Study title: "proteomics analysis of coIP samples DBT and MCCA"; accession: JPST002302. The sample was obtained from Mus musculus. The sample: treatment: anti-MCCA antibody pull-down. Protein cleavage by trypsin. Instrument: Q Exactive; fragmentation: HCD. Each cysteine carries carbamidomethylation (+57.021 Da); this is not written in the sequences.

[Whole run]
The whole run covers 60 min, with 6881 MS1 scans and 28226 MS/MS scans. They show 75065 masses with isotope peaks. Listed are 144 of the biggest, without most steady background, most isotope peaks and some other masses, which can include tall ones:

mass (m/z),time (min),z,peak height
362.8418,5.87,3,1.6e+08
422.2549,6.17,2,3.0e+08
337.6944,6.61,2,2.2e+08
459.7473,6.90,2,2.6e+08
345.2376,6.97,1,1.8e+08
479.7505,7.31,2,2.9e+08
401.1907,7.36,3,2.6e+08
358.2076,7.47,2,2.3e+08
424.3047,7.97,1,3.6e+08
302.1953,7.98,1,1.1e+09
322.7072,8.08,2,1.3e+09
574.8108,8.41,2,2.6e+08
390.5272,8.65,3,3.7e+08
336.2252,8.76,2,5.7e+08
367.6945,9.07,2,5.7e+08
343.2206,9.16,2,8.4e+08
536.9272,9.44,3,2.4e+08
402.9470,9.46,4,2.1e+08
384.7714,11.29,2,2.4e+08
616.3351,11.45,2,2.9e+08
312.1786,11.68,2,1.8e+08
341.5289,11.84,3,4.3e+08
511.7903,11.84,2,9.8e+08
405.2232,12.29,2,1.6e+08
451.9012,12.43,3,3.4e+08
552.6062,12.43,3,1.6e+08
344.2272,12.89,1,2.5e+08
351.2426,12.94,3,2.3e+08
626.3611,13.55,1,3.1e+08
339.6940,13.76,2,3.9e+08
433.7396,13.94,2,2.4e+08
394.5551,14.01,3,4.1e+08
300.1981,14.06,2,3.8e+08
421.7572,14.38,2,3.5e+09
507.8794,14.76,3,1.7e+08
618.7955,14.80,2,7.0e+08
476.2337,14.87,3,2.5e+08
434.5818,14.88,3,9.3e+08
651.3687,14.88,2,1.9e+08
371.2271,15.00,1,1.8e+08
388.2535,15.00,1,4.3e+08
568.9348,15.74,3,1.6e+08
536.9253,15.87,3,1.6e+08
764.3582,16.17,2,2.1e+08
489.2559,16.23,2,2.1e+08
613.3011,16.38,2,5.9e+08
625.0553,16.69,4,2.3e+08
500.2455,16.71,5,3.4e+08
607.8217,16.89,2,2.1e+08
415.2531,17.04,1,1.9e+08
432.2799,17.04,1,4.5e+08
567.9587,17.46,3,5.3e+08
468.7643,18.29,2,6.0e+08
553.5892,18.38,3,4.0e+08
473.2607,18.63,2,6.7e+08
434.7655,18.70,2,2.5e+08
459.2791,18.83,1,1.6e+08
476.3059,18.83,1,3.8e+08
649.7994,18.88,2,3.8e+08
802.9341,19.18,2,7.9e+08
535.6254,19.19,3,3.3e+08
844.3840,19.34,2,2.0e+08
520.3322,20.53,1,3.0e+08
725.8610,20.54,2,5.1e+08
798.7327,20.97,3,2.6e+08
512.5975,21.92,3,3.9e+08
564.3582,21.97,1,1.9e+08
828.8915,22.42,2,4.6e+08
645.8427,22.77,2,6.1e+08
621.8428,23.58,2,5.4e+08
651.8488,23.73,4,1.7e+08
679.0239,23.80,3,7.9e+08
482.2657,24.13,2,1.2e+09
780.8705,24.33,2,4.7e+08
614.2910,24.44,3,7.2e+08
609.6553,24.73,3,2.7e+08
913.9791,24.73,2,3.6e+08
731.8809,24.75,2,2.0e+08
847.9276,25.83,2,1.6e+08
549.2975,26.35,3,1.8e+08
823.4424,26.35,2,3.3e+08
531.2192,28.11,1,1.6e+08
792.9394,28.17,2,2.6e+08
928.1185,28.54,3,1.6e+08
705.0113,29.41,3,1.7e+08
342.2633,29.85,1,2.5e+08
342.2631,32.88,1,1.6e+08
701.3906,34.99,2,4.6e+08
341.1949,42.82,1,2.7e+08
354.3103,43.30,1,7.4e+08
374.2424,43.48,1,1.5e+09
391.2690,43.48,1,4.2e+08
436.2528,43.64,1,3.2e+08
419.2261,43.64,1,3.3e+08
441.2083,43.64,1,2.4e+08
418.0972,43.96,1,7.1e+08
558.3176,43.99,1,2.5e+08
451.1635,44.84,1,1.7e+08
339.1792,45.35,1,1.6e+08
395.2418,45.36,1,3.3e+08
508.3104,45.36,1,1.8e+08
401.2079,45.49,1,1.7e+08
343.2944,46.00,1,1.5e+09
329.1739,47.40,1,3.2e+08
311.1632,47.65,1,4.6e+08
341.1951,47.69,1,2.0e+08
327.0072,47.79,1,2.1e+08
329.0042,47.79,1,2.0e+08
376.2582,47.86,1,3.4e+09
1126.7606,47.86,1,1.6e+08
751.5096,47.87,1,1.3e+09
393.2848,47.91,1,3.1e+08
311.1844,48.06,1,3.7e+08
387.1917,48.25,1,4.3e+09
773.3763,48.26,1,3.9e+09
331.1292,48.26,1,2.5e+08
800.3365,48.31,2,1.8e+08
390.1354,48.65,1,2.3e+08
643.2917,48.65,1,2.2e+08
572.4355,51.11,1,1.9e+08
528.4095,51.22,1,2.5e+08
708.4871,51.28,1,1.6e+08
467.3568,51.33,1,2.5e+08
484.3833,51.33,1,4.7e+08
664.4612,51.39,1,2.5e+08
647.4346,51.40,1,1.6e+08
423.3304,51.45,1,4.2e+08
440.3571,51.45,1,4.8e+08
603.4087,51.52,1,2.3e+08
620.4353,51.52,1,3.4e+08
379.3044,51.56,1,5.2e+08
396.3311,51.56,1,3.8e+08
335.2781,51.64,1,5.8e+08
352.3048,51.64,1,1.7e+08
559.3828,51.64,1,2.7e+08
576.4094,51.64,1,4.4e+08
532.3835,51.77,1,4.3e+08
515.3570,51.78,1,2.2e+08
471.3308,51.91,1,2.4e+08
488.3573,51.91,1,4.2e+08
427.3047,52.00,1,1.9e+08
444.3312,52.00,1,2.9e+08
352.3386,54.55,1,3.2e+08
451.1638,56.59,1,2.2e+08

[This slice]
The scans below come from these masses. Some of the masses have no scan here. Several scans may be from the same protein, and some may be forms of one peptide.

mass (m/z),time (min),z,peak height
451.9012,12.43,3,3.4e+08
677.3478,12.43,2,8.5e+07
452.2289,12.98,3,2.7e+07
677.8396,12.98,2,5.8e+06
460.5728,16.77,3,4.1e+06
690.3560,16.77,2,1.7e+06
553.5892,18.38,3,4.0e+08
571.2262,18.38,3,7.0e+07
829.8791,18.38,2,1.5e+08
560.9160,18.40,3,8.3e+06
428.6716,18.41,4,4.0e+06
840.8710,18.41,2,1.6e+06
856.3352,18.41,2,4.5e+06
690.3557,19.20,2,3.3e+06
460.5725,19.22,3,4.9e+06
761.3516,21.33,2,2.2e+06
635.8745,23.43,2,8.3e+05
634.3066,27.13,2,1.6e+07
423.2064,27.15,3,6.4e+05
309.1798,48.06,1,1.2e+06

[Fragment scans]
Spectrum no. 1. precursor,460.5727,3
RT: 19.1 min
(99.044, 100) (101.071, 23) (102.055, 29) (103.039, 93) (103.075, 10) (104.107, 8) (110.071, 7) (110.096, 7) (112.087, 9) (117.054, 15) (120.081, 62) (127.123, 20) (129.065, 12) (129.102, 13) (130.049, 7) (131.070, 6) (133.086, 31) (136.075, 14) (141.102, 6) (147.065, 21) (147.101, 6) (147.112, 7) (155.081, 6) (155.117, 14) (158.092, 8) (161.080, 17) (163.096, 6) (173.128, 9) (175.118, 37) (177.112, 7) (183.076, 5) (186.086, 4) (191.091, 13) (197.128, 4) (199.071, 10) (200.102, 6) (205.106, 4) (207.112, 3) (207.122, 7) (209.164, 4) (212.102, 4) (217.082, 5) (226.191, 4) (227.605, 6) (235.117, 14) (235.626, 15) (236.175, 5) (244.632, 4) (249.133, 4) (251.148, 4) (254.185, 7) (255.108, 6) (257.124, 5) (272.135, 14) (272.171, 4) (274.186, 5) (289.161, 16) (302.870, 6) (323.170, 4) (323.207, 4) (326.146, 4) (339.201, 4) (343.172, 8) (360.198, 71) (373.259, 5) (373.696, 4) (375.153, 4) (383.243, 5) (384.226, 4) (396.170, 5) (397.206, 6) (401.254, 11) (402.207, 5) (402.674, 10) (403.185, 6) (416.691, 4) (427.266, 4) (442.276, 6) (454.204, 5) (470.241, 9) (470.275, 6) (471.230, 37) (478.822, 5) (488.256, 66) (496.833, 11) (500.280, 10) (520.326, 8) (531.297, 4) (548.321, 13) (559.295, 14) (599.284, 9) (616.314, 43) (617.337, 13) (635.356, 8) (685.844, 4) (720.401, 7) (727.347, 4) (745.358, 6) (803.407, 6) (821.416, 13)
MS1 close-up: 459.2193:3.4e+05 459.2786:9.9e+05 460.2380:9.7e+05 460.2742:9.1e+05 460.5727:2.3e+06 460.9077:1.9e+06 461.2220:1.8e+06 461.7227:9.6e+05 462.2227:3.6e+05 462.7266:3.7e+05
Peak identities: Imm-Q 101.071, Imm-E 102.055, Imm-R-NH3 112.087, Imm-F 120.081, a1+ 127.123, internal GA 129.065, b1+ 155.117, y1-NH3+ 158.092, y1+ 175.118, internal AN 186.086, internal SE-H2O 199.071, internal AQ 200.102, internal SE 217.082, a2+ 226.191, b2-H2O+ 236.175, y4++ 244.632, b2+ 254.185, internal GAQ 257.124, y2-NH3+ 272.135, y2+ 289.161, y3-NH3+ 343.172, y3+ 360.198, a3+ 373.259, b6-H2O++ 373.696, b3-H2O+ 383.243, b3-NH3+ 384.226, b3+ 401.254, b7-H2O++ 402.207, y4-NH3+ 471.230, y4+ 488.256, a4+ 520.326, b4-NH3+ 531.297, b4+ 548.321, y5+ 559.295, y6-NH3+ 599.284, y6+ 616.314, b5-H2O+ 617.337, b5+ 635.356, y7-H2O+ 727.347, y7+ 745.358, b7-H2O+ 803.407, b7+ 821.416
First choice: [Delta:H(2)C(2)]-KVFFSEGAQANR - good, 90%
From: Methylcrotonoyl-CoA carboxylase subunit alpha, mitochondrial (Mccc1, Q99MR8)

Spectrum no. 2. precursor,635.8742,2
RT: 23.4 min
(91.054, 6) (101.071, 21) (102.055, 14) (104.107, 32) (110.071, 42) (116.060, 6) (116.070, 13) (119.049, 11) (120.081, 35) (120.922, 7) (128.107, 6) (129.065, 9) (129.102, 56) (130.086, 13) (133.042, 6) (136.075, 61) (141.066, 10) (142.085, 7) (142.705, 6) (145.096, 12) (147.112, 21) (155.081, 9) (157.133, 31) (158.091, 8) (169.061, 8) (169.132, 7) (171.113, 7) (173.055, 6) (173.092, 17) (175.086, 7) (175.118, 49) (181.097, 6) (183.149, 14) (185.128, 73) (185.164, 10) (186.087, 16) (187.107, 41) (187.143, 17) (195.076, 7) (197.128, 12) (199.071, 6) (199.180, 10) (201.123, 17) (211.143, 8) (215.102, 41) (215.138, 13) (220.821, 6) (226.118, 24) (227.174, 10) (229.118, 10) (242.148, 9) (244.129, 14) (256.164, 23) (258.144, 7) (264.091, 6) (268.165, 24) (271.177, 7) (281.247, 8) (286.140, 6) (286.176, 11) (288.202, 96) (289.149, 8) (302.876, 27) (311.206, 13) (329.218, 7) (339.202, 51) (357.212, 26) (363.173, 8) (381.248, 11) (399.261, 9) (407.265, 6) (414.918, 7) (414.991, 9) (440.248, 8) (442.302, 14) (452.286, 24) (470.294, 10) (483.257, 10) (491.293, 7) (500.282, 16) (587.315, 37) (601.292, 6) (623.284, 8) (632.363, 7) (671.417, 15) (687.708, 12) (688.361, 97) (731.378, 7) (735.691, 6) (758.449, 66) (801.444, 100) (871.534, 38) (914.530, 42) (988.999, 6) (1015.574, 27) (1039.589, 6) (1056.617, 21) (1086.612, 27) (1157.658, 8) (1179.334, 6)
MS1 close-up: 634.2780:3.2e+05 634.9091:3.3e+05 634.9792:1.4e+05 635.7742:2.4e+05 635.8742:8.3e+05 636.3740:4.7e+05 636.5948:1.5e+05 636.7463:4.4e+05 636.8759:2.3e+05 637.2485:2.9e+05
Peak identities: a2+ 157.133, y1-NH3+ 158.091, y1+ 175.118, b2+ 185.128, internal AAT-H2O 226.118, internal AAT 244.129, b3+ 256.164, internal ATI-H2O 268.165, y2-NH3+ 271.177, internal TSP 286.140, internal ATI 286.176, y2+ 288.202, a4+ 329.218, b4-H2O+ 339.202, b4+ 357.212, internal ATIL 399.261, a5+ 442.302, b5-H2O+ 452.286, b5+ 470.294, y4-NH3+ 483.257, y4+ 500.282, y5+ 587.315, y6+ 688.361, y7+ 801.444, y8+ 914.530, y9+ 1015.574, y10+ 1086.612, y11+ 1157.658
First choice: IAATILTSPDLR - firm, 99%
From: Aspartate aminotransferase, mitochondrial (Got2, P05202)

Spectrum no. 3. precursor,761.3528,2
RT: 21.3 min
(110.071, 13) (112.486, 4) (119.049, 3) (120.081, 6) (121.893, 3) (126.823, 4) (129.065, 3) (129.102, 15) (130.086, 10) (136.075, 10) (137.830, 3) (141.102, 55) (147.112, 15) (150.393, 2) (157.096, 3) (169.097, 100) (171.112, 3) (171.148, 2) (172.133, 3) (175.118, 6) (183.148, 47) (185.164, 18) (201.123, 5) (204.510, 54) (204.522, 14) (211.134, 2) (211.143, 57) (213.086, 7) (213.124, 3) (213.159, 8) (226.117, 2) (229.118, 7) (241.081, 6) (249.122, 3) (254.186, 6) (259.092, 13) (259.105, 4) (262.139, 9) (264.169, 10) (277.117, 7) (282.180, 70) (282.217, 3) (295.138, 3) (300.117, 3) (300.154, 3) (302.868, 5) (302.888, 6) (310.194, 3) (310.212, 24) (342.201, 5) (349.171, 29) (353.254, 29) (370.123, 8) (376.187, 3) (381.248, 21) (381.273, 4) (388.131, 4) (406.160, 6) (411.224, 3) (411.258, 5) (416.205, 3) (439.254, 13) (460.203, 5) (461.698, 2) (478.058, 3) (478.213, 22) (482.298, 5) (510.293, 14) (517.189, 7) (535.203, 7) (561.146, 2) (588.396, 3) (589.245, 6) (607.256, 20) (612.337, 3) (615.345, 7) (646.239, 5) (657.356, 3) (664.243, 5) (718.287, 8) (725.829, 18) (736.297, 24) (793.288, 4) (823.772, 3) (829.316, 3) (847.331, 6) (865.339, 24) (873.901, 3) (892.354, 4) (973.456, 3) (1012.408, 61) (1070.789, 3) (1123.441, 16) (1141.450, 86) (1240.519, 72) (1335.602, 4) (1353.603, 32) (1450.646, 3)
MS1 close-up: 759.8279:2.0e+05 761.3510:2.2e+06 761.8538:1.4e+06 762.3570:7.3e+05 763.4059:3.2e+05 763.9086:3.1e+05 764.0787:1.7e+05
Peak identities: Imm-F 120.081, y1-H2O+ 129.102, y1-NH3+ 130.086, a2+ 141.102, y1+ 147.112, b2+ 169.097, internal PL-CO 183.148, internal LV-CO 185.164, internal VE-CO 201.123, internal PL 211.143, internal LV 213.159, internal VE 229.118, internal EE-H2O 241.081, internal EF-CO 249.122, a3+ 254.186, internal EE 259.092, internal EF-H2O 259.105, y2+ 262.139, b3-H2O+ 264.169, internal EF 277.117, b3+ 282.180, internal PLV 310.212, internal LVE 342.201, y3+ 349.171, a4+ 353.254, internal EEE-H2O 370.123, internal VEF 376.187, b4+ 381.248, internal EEE 388.131, internal EFE 406.160, internal PLVE 439.254, y4-H2O+ 460.203, y4+ 478.213, a5+ 482.298, b5+ 510.293, internal EFEE 535.203, y5-H2O+ 589.245, y5+ 607.256, b6+ 657.356, y6-H2O+ 718.287, y12++ 725.829, y6+ 736.297, y7-H2O+ 847.331, y7+ 865.339, y8+ 1012.408, y9-H2O+ 1123.441, y9+ 1141.450, y10+ 1240.519, y11-H2O+ 1335.602, y11+ 1353.603, y12+ 1450.646
First choice: APLVEFEEEESDK - firm, 99%
From: Methylcrotonoyl-CoA carboxylase subunit alpha, mitochondrial (Mccc1, Q99MR8)

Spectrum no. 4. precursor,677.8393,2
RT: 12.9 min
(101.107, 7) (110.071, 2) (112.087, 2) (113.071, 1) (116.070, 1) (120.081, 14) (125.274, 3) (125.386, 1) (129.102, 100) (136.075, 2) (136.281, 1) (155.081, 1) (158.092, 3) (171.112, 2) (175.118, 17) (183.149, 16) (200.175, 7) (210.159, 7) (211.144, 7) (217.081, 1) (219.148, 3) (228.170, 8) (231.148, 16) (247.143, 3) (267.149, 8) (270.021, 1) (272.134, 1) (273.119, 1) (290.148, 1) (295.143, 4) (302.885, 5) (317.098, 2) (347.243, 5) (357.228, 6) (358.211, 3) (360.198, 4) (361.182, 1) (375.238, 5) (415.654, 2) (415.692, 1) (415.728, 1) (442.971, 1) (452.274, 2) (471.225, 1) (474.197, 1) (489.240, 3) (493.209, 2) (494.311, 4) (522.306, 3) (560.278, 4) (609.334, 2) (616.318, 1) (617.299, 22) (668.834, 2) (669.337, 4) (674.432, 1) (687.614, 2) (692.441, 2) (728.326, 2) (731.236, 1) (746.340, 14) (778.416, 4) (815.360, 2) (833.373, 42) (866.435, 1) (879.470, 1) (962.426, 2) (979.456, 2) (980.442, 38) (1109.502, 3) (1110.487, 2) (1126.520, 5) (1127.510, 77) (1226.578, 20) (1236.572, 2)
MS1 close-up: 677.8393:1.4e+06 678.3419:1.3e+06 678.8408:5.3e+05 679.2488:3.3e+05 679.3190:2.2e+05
Peak identities: a1+ 101.107, Imm-R-NH3 112.087, Imm-F 120.081, y1-NH3+ 158.092, y1+ 175.118, a2+ 200.175, b2-H2O+ 210.159, b2-NH3+ 211.144, internal SE 217.081, internal VF-CO 219.148, b2+ 228.170, internal VF 247.143, internal FF-CO 267.149, y2-H2O+ 272.134, y2-NH3+ 273.119, y2+ 290.148, internal FF 295.143, a3+ 347.243, b3-H2O+ 357.228, b3-NH3+ 358.211, y3+ 361.182, b3+ 375.238, y4+ 489.240, a4+ 494.311, b4+ 522.306, y5+ 560.278, b5+ 609.334, y6+ 617.299, precursor-H2O++ 668.834, precursor-H2O++ 13C 669.337, y7-H2O+ 728.326, y7+ 746.340, y8-H2O+ 815.360, y8+ 833.373, b8+ 866.435, y9-H2O+ 962.426, y9+ 980.442, y10-H2O+ 1109.502, y10-NH3+ 1110.487, y10+ 1127.510, y11+ 1226.578
First choice: KVFFSEGAQAN[Deamidated]R - good, 95%; or KVFFSEGAQ[Deamidated]ANR - speculative, 5%
From: Methylcrotonoyl-CoA carboxylase subunit alpha, mitochondrial (Mccc1, Q99MR8)

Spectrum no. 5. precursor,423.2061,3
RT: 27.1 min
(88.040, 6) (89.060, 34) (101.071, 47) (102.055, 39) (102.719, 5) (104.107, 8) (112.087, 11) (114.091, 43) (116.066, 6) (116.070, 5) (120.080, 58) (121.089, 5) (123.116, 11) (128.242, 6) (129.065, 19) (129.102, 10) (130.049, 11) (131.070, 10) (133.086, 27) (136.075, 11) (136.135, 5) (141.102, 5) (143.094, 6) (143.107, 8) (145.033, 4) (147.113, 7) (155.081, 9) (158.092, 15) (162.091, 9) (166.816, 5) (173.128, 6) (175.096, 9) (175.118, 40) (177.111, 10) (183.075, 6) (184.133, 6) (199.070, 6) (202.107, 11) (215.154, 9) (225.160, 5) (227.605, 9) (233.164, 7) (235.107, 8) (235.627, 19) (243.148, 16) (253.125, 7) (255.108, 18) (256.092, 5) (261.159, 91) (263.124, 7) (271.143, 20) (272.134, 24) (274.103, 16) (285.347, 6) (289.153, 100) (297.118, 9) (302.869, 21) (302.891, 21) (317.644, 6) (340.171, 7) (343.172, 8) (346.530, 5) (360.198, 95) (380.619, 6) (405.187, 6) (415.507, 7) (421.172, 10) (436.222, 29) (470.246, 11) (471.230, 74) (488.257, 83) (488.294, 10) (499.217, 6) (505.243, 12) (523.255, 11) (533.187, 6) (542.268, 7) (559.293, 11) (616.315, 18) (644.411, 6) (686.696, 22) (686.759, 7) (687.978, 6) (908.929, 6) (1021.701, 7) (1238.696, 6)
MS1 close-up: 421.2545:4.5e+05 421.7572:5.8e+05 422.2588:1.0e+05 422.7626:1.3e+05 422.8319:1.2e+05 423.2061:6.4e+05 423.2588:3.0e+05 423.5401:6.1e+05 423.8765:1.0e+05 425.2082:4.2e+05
Compared with scan 1, the neutral mass is about 112.10 Da lighter. The peaks in common include scan 1's y1+, y3+, y4+, y5+ and y6+. Shifted by that mass: scan 1's b3+ to 289.153 (b2+ here), b4+ to 436.222 (b3+ here), b5+ to 523.255 (b4+ here).
Peak identities: Imm-Q 101.071, Imm-E 102.055, Imm-R-NH3 112.087, a1+ 114.091, Imm-F 120.080, internal GA 129.065, y1-NH3+ 158.092, y1+ 175.118, internal FS 235.107, internal SEG-H2O 256.092, a2+ 261.159, b2-H2O+ 271.143, y2-NH3+ 272.134, internal SEG 274.103, b2+ 289.153, y3-NH3+ 343.172, y3+ 360.198, internal FSEG 421.172, b3+ 436.222, y4-H2O+ 470.246, y4-NH3+ 471.230, y4+ 488.257, b4-H2O+ 505.243, b4+ 523.255, y5-NH3+ 542.268, y5+ 559.293, y6+ 616.315
First choice: [Acetyl]-VFFSEGAQANR - good, 85%
From: Methylcrotonoyl-CoA carboxylase subunit alpha, mitochondrial (Mccc1, Q99MR8)

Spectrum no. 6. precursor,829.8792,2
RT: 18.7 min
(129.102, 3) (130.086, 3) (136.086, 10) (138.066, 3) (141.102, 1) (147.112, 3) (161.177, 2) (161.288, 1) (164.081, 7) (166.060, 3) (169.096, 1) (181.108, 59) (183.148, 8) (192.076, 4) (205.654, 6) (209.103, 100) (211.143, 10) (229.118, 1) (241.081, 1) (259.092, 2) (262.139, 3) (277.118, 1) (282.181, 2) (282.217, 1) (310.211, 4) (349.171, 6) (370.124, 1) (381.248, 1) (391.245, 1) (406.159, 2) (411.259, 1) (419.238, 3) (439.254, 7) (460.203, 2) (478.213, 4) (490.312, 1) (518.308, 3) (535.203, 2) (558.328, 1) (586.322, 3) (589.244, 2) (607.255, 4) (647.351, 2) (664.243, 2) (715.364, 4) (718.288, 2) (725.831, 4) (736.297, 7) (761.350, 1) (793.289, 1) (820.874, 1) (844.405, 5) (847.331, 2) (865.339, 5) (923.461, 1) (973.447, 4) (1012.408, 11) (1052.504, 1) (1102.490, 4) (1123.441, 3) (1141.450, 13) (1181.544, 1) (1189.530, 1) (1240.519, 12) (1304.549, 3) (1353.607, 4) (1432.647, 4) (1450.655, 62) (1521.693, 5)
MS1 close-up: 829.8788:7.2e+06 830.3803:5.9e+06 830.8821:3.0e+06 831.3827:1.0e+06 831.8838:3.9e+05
Against scan 3, the neutral mass is about 137.05 Da heavier. The peaks in common include that scan's y6+, y7+, y8+, y9+, y10+, y11+, y12+ and y12++. Shifted by that mass: that scan's b3+ to 419.238 (b4+ here), b4+ to 518.308 (b5+ here), b5+ to 647.351 (b6+ here).
Peak identities: y1-H2O+ 129.102, y1-NH3+ 130.086, internal AP-CO 141.102, y1+ 147.112, internal AP 169.096, a2+ 181.108, internal PL-CO 183.148, b2+ 209.103, internal PL 211.143, internal VE 229.118, internal EE-H2O 241.081, internal EE 259.092, y2+ 262.139, internal EF 277.118, internal APL 282.181, internal PLV 310.211, y3+ 349.171, internal APLV 381.248, a4+ 391.245, internal EFE 406.159, b4+ 419.238, internal PLVE 439.254, y4-H2O+ 460.203, y4+ 478.213, a5+ 490.312, b5+ 518.308, internal EFEE 535.203, internal PLVEF 586.322, y5-H2O+ 589.244, y5+ 607.255, b6+ 647.351, internal PLVEFE 715.364, y6-H2O+ 718.288, y12++ 725.831, y6+ 736.297, y13++ 761.350, precursor-H2O++ 820.874, y7-H2O+ 847.331, y7+ 865.339, b8+ 923.461, y8+ 1012.408, b9+ 1052.504, y9-H2O+ 1123.441, y9+ 1141.450, b10+ 1181.544, y10+ 1240.519, y11+ 1353.607, y12-H2O+ 1432.647, y12+ 1450.655, y13+ 1521.693
First choice: HAPLVEFEEEESDK - firm, 99%
From: Methylcrotonoyl-CoA carboxylase subunit alpha, mitochondrial (Mccc1, Q99MR8)

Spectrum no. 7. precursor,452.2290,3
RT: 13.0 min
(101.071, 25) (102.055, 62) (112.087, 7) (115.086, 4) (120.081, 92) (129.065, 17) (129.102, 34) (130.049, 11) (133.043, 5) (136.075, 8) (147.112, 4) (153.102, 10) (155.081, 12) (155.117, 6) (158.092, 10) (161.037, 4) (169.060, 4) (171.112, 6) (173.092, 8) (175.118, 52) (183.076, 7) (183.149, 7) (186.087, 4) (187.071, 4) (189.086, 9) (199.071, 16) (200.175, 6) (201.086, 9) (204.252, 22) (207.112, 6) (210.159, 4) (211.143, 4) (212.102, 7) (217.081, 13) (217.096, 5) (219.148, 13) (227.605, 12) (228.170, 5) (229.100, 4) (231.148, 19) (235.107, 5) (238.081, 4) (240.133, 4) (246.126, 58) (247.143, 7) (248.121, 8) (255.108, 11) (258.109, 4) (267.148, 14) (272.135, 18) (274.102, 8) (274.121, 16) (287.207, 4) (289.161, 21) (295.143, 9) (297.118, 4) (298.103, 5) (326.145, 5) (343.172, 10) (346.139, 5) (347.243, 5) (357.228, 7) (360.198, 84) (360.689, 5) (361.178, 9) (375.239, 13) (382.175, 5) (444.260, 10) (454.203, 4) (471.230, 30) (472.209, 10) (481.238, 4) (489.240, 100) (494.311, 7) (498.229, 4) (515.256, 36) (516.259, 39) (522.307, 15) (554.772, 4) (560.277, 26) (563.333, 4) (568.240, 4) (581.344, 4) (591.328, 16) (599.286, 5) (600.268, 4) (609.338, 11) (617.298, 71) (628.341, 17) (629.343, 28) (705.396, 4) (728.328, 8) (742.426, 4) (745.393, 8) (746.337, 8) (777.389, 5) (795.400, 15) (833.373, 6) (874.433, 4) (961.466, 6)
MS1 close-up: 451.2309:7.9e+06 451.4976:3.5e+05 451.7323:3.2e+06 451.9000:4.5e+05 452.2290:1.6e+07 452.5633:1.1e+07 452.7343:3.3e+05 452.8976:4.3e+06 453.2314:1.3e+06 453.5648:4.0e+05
Same neutral mass as scan 4, at another charge and at about the same time. A modification may sit on another residue here, which would move the fragments between the two sites. The peaks in common include scan 4's b4+, b5+, y1+, y4+, y5+, y6+, y7+ and y8+.
Peak identities: internal GA-CO 101.071, Imm-E 102.055, Imm-R-NH3 112.087, Imm-F 120.081, internal GA 129.065, y1-NH3+ 158.092, internal EG-H2O 169.060, internal AQ[Deamidated]-CO 173.092, y1+ 175.118, internal AN 186.087, internal EG 187.071, internal SE-CO 189.086, internal SE-H2O 199.071, a2+ 200.175, internal AQ[Deamidated] 201.086, internal FS-CO 207.112, b2-H2O+ 210.159, b2-NH3+ 211.143, internal SE 217.081, internal FS-H2O 217.096, internal VF-CO 219.148, b2+ 228.170, internal FS 235.107, internal VF 247.143, internal EGA 258.109, internal FF-CO 267.148, y2-NH3+ 272.135, internal SEG 274.102, y2+ 289.161, internal FF 295.143, y3-NH3+ 343.172, a3+ 347.243, b3-H2O+ 357.228, y3+ 360.198, b6-H2O++ 360.689, b6-NH3++ 361.178, b3+ 375.239, internal FFS 382.175, y4-H2O+ 471.230, y4-NH3+ 472.209, y4+ 489.240, a4+ 494.311, b4+ 522.307, y5+ 560.277, a5+ 581.344, b5-H2O+ 591.328, y6-NH3+ 600.268, b5+ 609.338, y6+ 617.298, y7-H2O+ 728.328, y7+ 746.337, b7-H2O+ 777.389, b7+ 795.400, y8+ 833.373
First choice: KVFFSEGAQ[Deamidated]ANR - firm, 99%
From: Methylcrotonoyl-CoA carboxylase subunit alpha, mitochondrial (Mccc1, Q99MR8)

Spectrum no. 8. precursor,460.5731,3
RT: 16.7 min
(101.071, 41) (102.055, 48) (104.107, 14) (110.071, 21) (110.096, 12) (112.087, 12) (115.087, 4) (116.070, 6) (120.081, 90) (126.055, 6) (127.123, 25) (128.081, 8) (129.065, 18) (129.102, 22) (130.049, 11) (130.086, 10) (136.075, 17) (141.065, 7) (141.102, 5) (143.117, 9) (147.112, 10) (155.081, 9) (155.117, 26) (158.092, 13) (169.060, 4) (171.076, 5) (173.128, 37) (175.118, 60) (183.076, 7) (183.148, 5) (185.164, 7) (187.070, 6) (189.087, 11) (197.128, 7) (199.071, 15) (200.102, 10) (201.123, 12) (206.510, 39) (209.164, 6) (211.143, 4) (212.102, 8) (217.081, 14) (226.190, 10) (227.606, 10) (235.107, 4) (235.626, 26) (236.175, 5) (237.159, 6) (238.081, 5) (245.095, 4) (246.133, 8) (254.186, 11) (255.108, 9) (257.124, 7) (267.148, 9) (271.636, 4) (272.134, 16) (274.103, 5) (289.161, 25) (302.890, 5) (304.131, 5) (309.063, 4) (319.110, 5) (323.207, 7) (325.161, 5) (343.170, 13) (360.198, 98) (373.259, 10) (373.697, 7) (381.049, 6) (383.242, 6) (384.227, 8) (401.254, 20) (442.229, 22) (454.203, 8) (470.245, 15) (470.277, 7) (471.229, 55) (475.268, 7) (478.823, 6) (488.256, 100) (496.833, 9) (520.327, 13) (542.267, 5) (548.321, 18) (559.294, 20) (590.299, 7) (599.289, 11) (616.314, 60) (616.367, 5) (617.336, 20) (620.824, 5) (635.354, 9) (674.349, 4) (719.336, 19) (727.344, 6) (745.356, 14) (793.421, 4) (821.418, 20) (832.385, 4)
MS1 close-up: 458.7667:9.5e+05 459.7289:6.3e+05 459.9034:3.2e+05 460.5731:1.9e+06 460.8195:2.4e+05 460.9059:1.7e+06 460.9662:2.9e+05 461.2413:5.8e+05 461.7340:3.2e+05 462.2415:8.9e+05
The same precursor as scan 1, but 2 min earlier. The peaks in common include scan 1's b7+, y1+, y2+, y3+, y4+, y5+, y6+ and y7+.
Peak identities: Imm-Q 101.071, Imm-E 102.055, Imm-R-NH3 112.087, Imm-F 120.081, a1+ 127.123, internal GA 129.065, b1+ 155.117, y1-NH3+ 158.092, internal EG-H2O 169.060, y1+ 175.118, internal EG 187.070, internal SE-CO 189.087, internal SE-H2O 199.071, internal AQ 200.102, internal SE 217.081, a2+ 226.190, internal FS 235.107, b2-H2O+ 236.175, b2-NH3+ 237.159, b2+ 254.186, internal GAQ 257.124, y5-NH3++ 271.636, y2-NH3+ 272.134, internal SEG 274.103, y2+ 289.161, y3-NH3+ 343.170, y3+ 360.198, a3+ 373.259, b6-H2O++ 373.697, b3-H2O+ 383.242, b3-NH3+ 384.227, b3+ 401.254, y4-H2O+ 470.245, y4-NH3+ 471.229, y4+ 488.256, a4+ 520.327, y5-NH3+ 542.267, b4+ 548.321, y5+ 559.294, y6-NH3+ 599.289, y6+ 616.314, b5+ 635.354, y7-H2O+ 727.344, y7+ 745.356, a7+ 793.421, b7+ 821.418, y8+ 832.385
First choice: [Delta:H(2)C(2)]-KVFFSEGAQANR - good, 90%
From: Methylcrotonoyl-CoA carboxylase subunit alpha, mitochondrial (Mccc1, Q99MR8)

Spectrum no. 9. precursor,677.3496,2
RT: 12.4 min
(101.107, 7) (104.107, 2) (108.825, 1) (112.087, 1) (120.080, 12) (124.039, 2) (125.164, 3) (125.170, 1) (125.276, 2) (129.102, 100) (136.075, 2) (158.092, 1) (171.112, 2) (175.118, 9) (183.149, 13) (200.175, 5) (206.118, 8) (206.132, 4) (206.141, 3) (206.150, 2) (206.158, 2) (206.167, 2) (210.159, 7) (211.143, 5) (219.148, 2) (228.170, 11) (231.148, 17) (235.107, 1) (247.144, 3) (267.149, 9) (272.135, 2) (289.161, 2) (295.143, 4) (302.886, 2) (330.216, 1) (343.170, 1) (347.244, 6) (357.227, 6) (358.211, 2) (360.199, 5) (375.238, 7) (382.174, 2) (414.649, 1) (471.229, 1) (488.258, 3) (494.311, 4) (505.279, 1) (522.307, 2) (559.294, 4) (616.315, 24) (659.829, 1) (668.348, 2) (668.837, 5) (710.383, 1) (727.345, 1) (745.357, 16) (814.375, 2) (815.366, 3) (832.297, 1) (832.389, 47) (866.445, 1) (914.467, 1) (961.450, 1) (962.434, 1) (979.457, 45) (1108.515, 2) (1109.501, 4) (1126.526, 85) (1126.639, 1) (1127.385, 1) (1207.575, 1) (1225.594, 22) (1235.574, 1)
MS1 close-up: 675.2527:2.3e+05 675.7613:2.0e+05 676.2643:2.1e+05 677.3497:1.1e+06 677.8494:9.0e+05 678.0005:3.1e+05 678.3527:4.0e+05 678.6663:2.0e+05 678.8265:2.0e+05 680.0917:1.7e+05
Relative to scan 4, the neutral mass is about 0.98 Da lighter. Shared peaks include that scan's b2+, b3+, b4+, b8+ and y1+. Shifted by that mass: that scan's y2+ to 289.161, y3+ to 360.199, y4+ to 488.258, y5+ to 559.294, y6+ to 616.315.
Peak identities: a1+ 101.107, Imm-R-NH3 112.087, Imm-F 120.080, y1-NH3+ 158.092, y1+ 175.118, a2+ 200.175, b2-H2O+ 210.159, b2-NH3+ 211.143, internal VF-CO 219.148, b2+ 228.170, internal FS 235.107, internal VF 247.144, internal FF-CO 267.149, y2-NH3+ 272.135, y2+ 289.161, internal FF 295.143, y3-NH3+ 343.170, a3+ 347.244, b3-H2O+ 357.227, b3-NH3+ 358.211, y3+ 360.199, b3+ 375.238, internal FFS 382.174, y4-NH3+ 471.229, y4+ 488.258, a4+ 494.311, b4-NH3+ 505.279, b4+ 522.307, y5+ 559.294, y6+ 616.315, precursor-H2O++ 668.348, precursor-NH3++ 668.837, y7-H2O+ 727.345, y7+ 745.357, y8-H2O+ 814.375, y8-NH3+ 815.366, y8+ 832.389, b8+ 866.445, y9-H2O+ 961.450, y9-NH3+ 962.434, y9+ 979.457, y10-H2O+ 1108.515, y10-NH3+ 1109.501, y10+ 1126.526, y11-H2O+ 1207.575, y11+ 1225.594
First choice: KVFFSEGAQANR - firm, 99%
From: Methylcrotonoyl-CoA carboxylase subunit alpha, mitochondrial (Mccc1, Q99MR8)

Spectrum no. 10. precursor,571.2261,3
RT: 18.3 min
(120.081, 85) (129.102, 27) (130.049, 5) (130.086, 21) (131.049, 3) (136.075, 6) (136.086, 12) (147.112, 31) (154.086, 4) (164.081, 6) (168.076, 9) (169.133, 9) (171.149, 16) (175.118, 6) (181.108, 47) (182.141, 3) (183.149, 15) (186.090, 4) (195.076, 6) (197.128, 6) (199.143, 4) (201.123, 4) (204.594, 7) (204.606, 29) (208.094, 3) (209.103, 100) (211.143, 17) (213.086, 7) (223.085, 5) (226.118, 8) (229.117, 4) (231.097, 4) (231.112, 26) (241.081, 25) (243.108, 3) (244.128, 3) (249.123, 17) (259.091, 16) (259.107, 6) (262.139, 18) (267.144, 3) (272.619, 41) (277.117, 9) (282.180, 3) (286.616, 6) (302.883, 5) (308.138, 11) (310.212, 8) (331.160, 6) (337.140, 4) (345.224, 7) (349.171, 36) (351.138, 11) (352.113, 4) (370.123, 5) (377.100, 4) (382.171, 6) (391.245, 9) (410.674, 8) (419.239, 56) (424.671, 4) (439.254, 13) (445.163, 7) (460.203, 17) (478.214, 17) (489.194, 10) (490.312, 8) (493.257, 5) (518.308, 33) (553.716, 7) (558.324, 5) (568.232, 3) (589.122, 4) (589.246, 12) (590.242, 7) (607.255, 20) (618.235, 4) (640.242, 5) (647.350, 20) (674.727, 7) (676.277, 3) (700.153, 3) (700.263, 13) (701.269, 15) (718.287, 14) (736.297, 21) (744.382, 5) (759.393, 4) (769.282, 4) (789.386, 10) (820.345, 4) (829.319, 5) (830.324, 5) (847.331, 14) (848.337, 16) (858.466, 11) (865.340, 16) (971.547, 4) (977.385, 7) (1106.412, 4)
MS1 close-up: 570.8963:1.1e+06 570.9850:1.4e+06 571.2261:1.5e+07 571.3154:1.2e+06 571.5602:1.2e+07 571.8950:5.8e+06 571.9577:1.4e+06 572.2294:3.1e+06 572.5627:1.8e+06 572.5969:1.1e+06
Against scan 6, this peptide measures about 52.91 Da heavier. Recurring here: that scan's b5+, y1+, y2+, y3+, y4+, y5+, y6+ and y7+. Shifted by that mass: scan 6's b6+ to 700.263.
Peak identities: Imm-F 120.081, y1-H2O+ 129.102, y1-NH3+ 130.086, y1+ 147.112, a2+ 181.108, internal PL-CO 183.149, b2+ 209.103, internal PL 211.143, y4-NH3++ 231.097, internal EE-H2O 241.081, y2-H2O+ 244.128, internal FE-CO 249.123, internal EE 259.091, internal FE-H2O 259.107, y2+ 262.139, internal FE 277.117, internal APL 282.180, internal PLV 310.212, y3-H2O+ 331.160, y3+ 349.171, a4+ 391.245, b4+ 419.239, y4-H2O+ 460.203, y4+ 478.214, a5+ 490.312, b5+ 518.308, y5-H2O+ 589.246, y5+ 607.255, b6+ 700.263, y6-H2O+ 718.287, y6+ 736.297, b7-H2O+ 829.319, b7-H2O+ 13C 830.324, b7+ 847.331, y7+ 865.340
First choice: HAPLVEFEEEESDK + an iron(III) ion in place of three protons (+52.911 Da) (site open) - good, 90%
From: Methylcrotonoyl-CoA carboxylase subunit alpha, mitochondrial (Mccc1, Q99MR8)

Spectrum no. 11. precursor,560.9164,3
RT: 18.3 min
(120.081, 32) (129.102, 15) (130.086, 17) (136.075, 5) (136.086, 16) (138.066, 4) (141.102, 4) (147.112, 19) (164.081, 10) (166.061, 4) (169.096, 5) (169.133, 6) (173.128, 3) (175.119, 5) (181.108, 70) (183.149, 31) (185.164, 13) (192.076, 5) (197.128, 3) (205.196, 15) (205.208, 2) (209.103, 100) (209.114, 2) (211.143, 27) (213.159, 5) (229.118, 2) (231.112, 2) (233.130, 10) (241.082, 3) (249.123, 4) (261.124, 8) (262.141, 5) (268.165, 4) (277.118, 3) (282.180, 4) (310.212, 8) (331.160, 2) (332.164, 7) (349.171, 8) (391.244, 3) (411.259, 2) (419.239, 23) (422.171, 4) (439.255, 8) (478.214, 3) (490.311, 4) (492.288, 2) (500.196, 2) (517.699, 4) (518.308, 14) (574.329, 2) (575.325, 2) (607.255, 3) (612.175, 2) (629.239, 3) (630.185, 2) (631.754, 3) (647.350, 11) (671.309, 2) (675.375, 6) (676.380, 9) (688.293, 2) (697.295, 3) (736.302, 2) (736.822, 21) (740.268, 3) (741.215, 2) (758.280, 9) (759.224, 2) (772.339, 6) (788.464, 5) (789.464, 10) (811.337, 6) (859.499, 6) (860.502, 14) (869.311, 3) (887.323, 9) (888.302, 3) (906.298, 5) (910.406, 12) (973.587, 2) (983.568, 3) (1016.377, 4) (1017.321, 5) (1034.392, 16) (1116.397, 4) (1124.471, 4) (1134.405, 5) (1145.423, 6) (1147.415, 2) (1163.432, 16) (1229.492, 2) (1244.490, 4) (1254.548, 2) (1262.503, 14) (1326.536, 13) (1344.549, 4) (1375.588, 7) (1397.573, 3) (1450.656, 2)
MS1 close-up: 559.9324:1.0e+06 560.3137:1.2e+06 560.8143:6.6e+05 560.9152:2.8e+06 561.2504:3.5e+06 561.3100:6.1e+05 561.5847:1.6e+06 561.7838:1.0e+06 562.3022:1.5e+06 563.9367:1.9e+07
Against scan 6, this peptide measures about 21.98 Da heavier. Shared peaks include scan 6's b4+, b5+, b6+, y1+, y2+, y3+, y4+ and y5+. Moved by the same mass: that scan's y6+ to 758.280, y7+ to 887.323, y8+ to 1034.392, y9+ to 1163.432, y10+ to 1262.503.
Peak identities: Imm-F 120.081, y1-H2O+ 129.102, y1-NH3+ 130.086, internal AP-CO 141.102, y1+ 147.112, internal AP 169.096, a2+ 181.108, internal PL-CO 183.149, internal LV-CO 185.164, b2+ 209.103, internal PL 211.143, internal LV 213.159, internal VE 229.118, internal EF-CO 249.123, y2+ 262.141, internal EF 277.118, internal APL 282.180, internal PLV 310.212, y3-H2O+ 331.160, y3+ 349.171, a4+ 391.244, b4+ 419.239, internal PLVE 439.255, y4+ 478.214, a5+ 490.311, y8++ 517.699, b5+ 518.308, y5+ 607.255, y10++ 631.754, b6+ 647.350, y11++ 688.293, y12++ 736.822, y6-H2O+ 740.268, y6+ 758.280, y13++ 772.339, y7-H2O+ 869.311, y7+ 887.323, y8-H2O+ 1016.377, y8+ 1034.392, y9-H2O+ 1145.423, y9+ 1163.432, y10-H2O+ 1244.490, y10+ 1262.503, y11+ 1375.588
First choice: HAPLVEFEEEESDK with a sodium ion in place of a proton (+21.982 Da) (unlocalised) - good, 90%
From: Methylcrotonoyl-CoA carboxylase subunit alpha, mitochondrial (Mccc1, Q99MR8)

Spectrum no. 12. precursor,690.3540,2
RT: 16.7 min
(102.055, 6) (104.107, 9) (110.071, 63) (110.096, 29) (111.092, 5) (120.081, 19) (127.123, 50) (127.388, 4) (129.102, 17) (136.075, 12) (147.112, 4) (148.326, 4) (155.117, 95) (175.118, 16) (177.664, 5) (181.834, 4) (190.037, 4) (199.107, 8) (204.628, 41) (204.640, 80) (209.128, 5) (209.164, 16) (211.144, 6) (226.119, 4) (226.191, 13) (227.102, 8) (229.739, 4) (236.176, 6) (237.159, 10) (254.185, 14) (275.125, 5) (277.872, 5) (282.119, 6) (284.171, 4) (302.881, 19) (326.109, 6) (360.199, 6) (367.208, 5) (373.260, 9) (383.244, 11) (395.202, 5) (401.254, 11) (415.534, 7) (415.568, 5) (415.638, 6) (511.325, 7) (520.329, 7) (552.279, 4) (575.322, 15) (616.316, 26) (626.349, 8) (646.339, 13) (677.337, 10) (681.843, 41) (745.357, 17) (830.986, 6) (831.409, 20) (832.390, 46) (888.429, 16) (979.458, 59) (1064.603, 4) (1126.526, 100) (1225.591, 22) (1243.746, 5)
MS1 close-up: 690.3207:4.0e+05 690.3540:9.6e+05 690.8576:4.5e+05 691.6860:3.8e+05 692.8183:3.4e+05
The same neutral mass as scan 1, at another charge, but 2 min earlier. Recurring here: scan 1's b1+, b2+, b3+, y1+, y3+, y6+ and y7+.
Peak identities: Imm-E 102.055, Imm-F 120.081, a1+ 127.123, b1+ 155.117, y1+ 175.118, a2+ 226.191, b2-H2O+ 236.176, b2-NH3+ 237.159, b2+ 254.185, y3+ 360.199, a3+ 373.260, b3-H2O+ 383.244, b3+ 401.254, y6+ 616.316, precursor-NH3++ 681.843, y7+ 745.357, y8+ 832.390, y9+ 979.458, y10+ 1126.526, y11+ 1225.591
First choice: [Delta:H(2)C(2)]-KVFFSEGAQANR - good, 90%
From: Methylcrotonoyl-CoA carboxylase subunit alpha, mitochondrial (Mccc1, Q99MR8)

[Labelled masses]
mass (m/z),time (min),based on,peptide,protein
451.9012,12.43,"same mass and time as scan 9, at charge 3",KVFFSEGAQANR,Mccc1
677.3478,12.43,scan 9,KVFFSEGAQANR,Mccc1
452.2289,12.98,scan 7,KVFFSEGAQ[Deamidated]ANR,Mccc1
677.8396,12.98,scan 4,KVFFSEGAQAN[Deamidated]R (site uncertain),Mccc1
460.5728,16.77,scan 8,[Delta:H(2)C(2)]-KVFFSEGAQANR,Mccc1
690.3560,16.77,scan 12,[Delta:H(2)C(2)]-KVFFSEGAQANR,Mccc1
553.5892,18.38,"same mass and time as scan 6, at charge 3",HAPLVEFEEEESDK,Mccc1
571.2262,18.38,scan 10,"HAPLVEFEEEESDK plus an iron(III) ion in place of three protons (+52.911 Da), site not determined",Mccc1
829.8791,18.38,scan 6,HAPLVEFEEEESDK,Mccc1
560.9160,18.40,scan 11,"HAPLVEFEEEESDK plus a sodium ion in place of a proton (+21.982 Da), site not determined",Mccc1
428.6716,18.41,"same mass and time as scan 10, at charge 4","HAPLVEFEEEESDK and an iron(III) ion in place of three protons (+52.911 Da), position not fixed by the fragments",Mccc1
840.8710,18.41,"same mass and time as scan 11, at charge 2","HAPLVEFEEEESDK plus a sodium ion in place of a proton (+21.982 Da), site not determined",Mccc1
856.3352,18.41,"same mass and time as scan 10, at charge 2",HAPLVEFEEEESDK + an iron(III) ion in place of three protons (+52.911 Da) (site open),Mccc1
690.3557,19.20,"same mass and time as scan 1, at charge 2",[Delta:H(2)C(2)]-KVFFSEGAQANR,Mccc1
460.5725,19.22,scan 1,[Delta:H(2)C(2)]-KVFFSEGAQANR,Mccc1
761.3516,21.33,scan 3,APLVEFEEEESDK,Mccc1
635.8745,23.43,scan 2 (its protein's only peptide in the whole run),IAATILTSPDLR,Got2 (rests on one peptide)
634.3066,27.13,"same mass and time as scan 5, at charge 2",[Acetyl]-VFFSEGAQANR,Mccc1
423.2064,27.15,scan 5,[Acetyl]-VFFSEGAQANR,Mccc1
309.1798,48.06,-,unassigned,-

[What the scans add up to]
- Scans 1, 3, 4, 5, 6, 7, 8, 9, 10, 11 and 12: 4 peptides of Methylcrotonoyl-CoA carboxylase subunit alpha, mitochondrial (Mccc1, Q99MR8). These scans cover residues 692-717 of its 717 residues.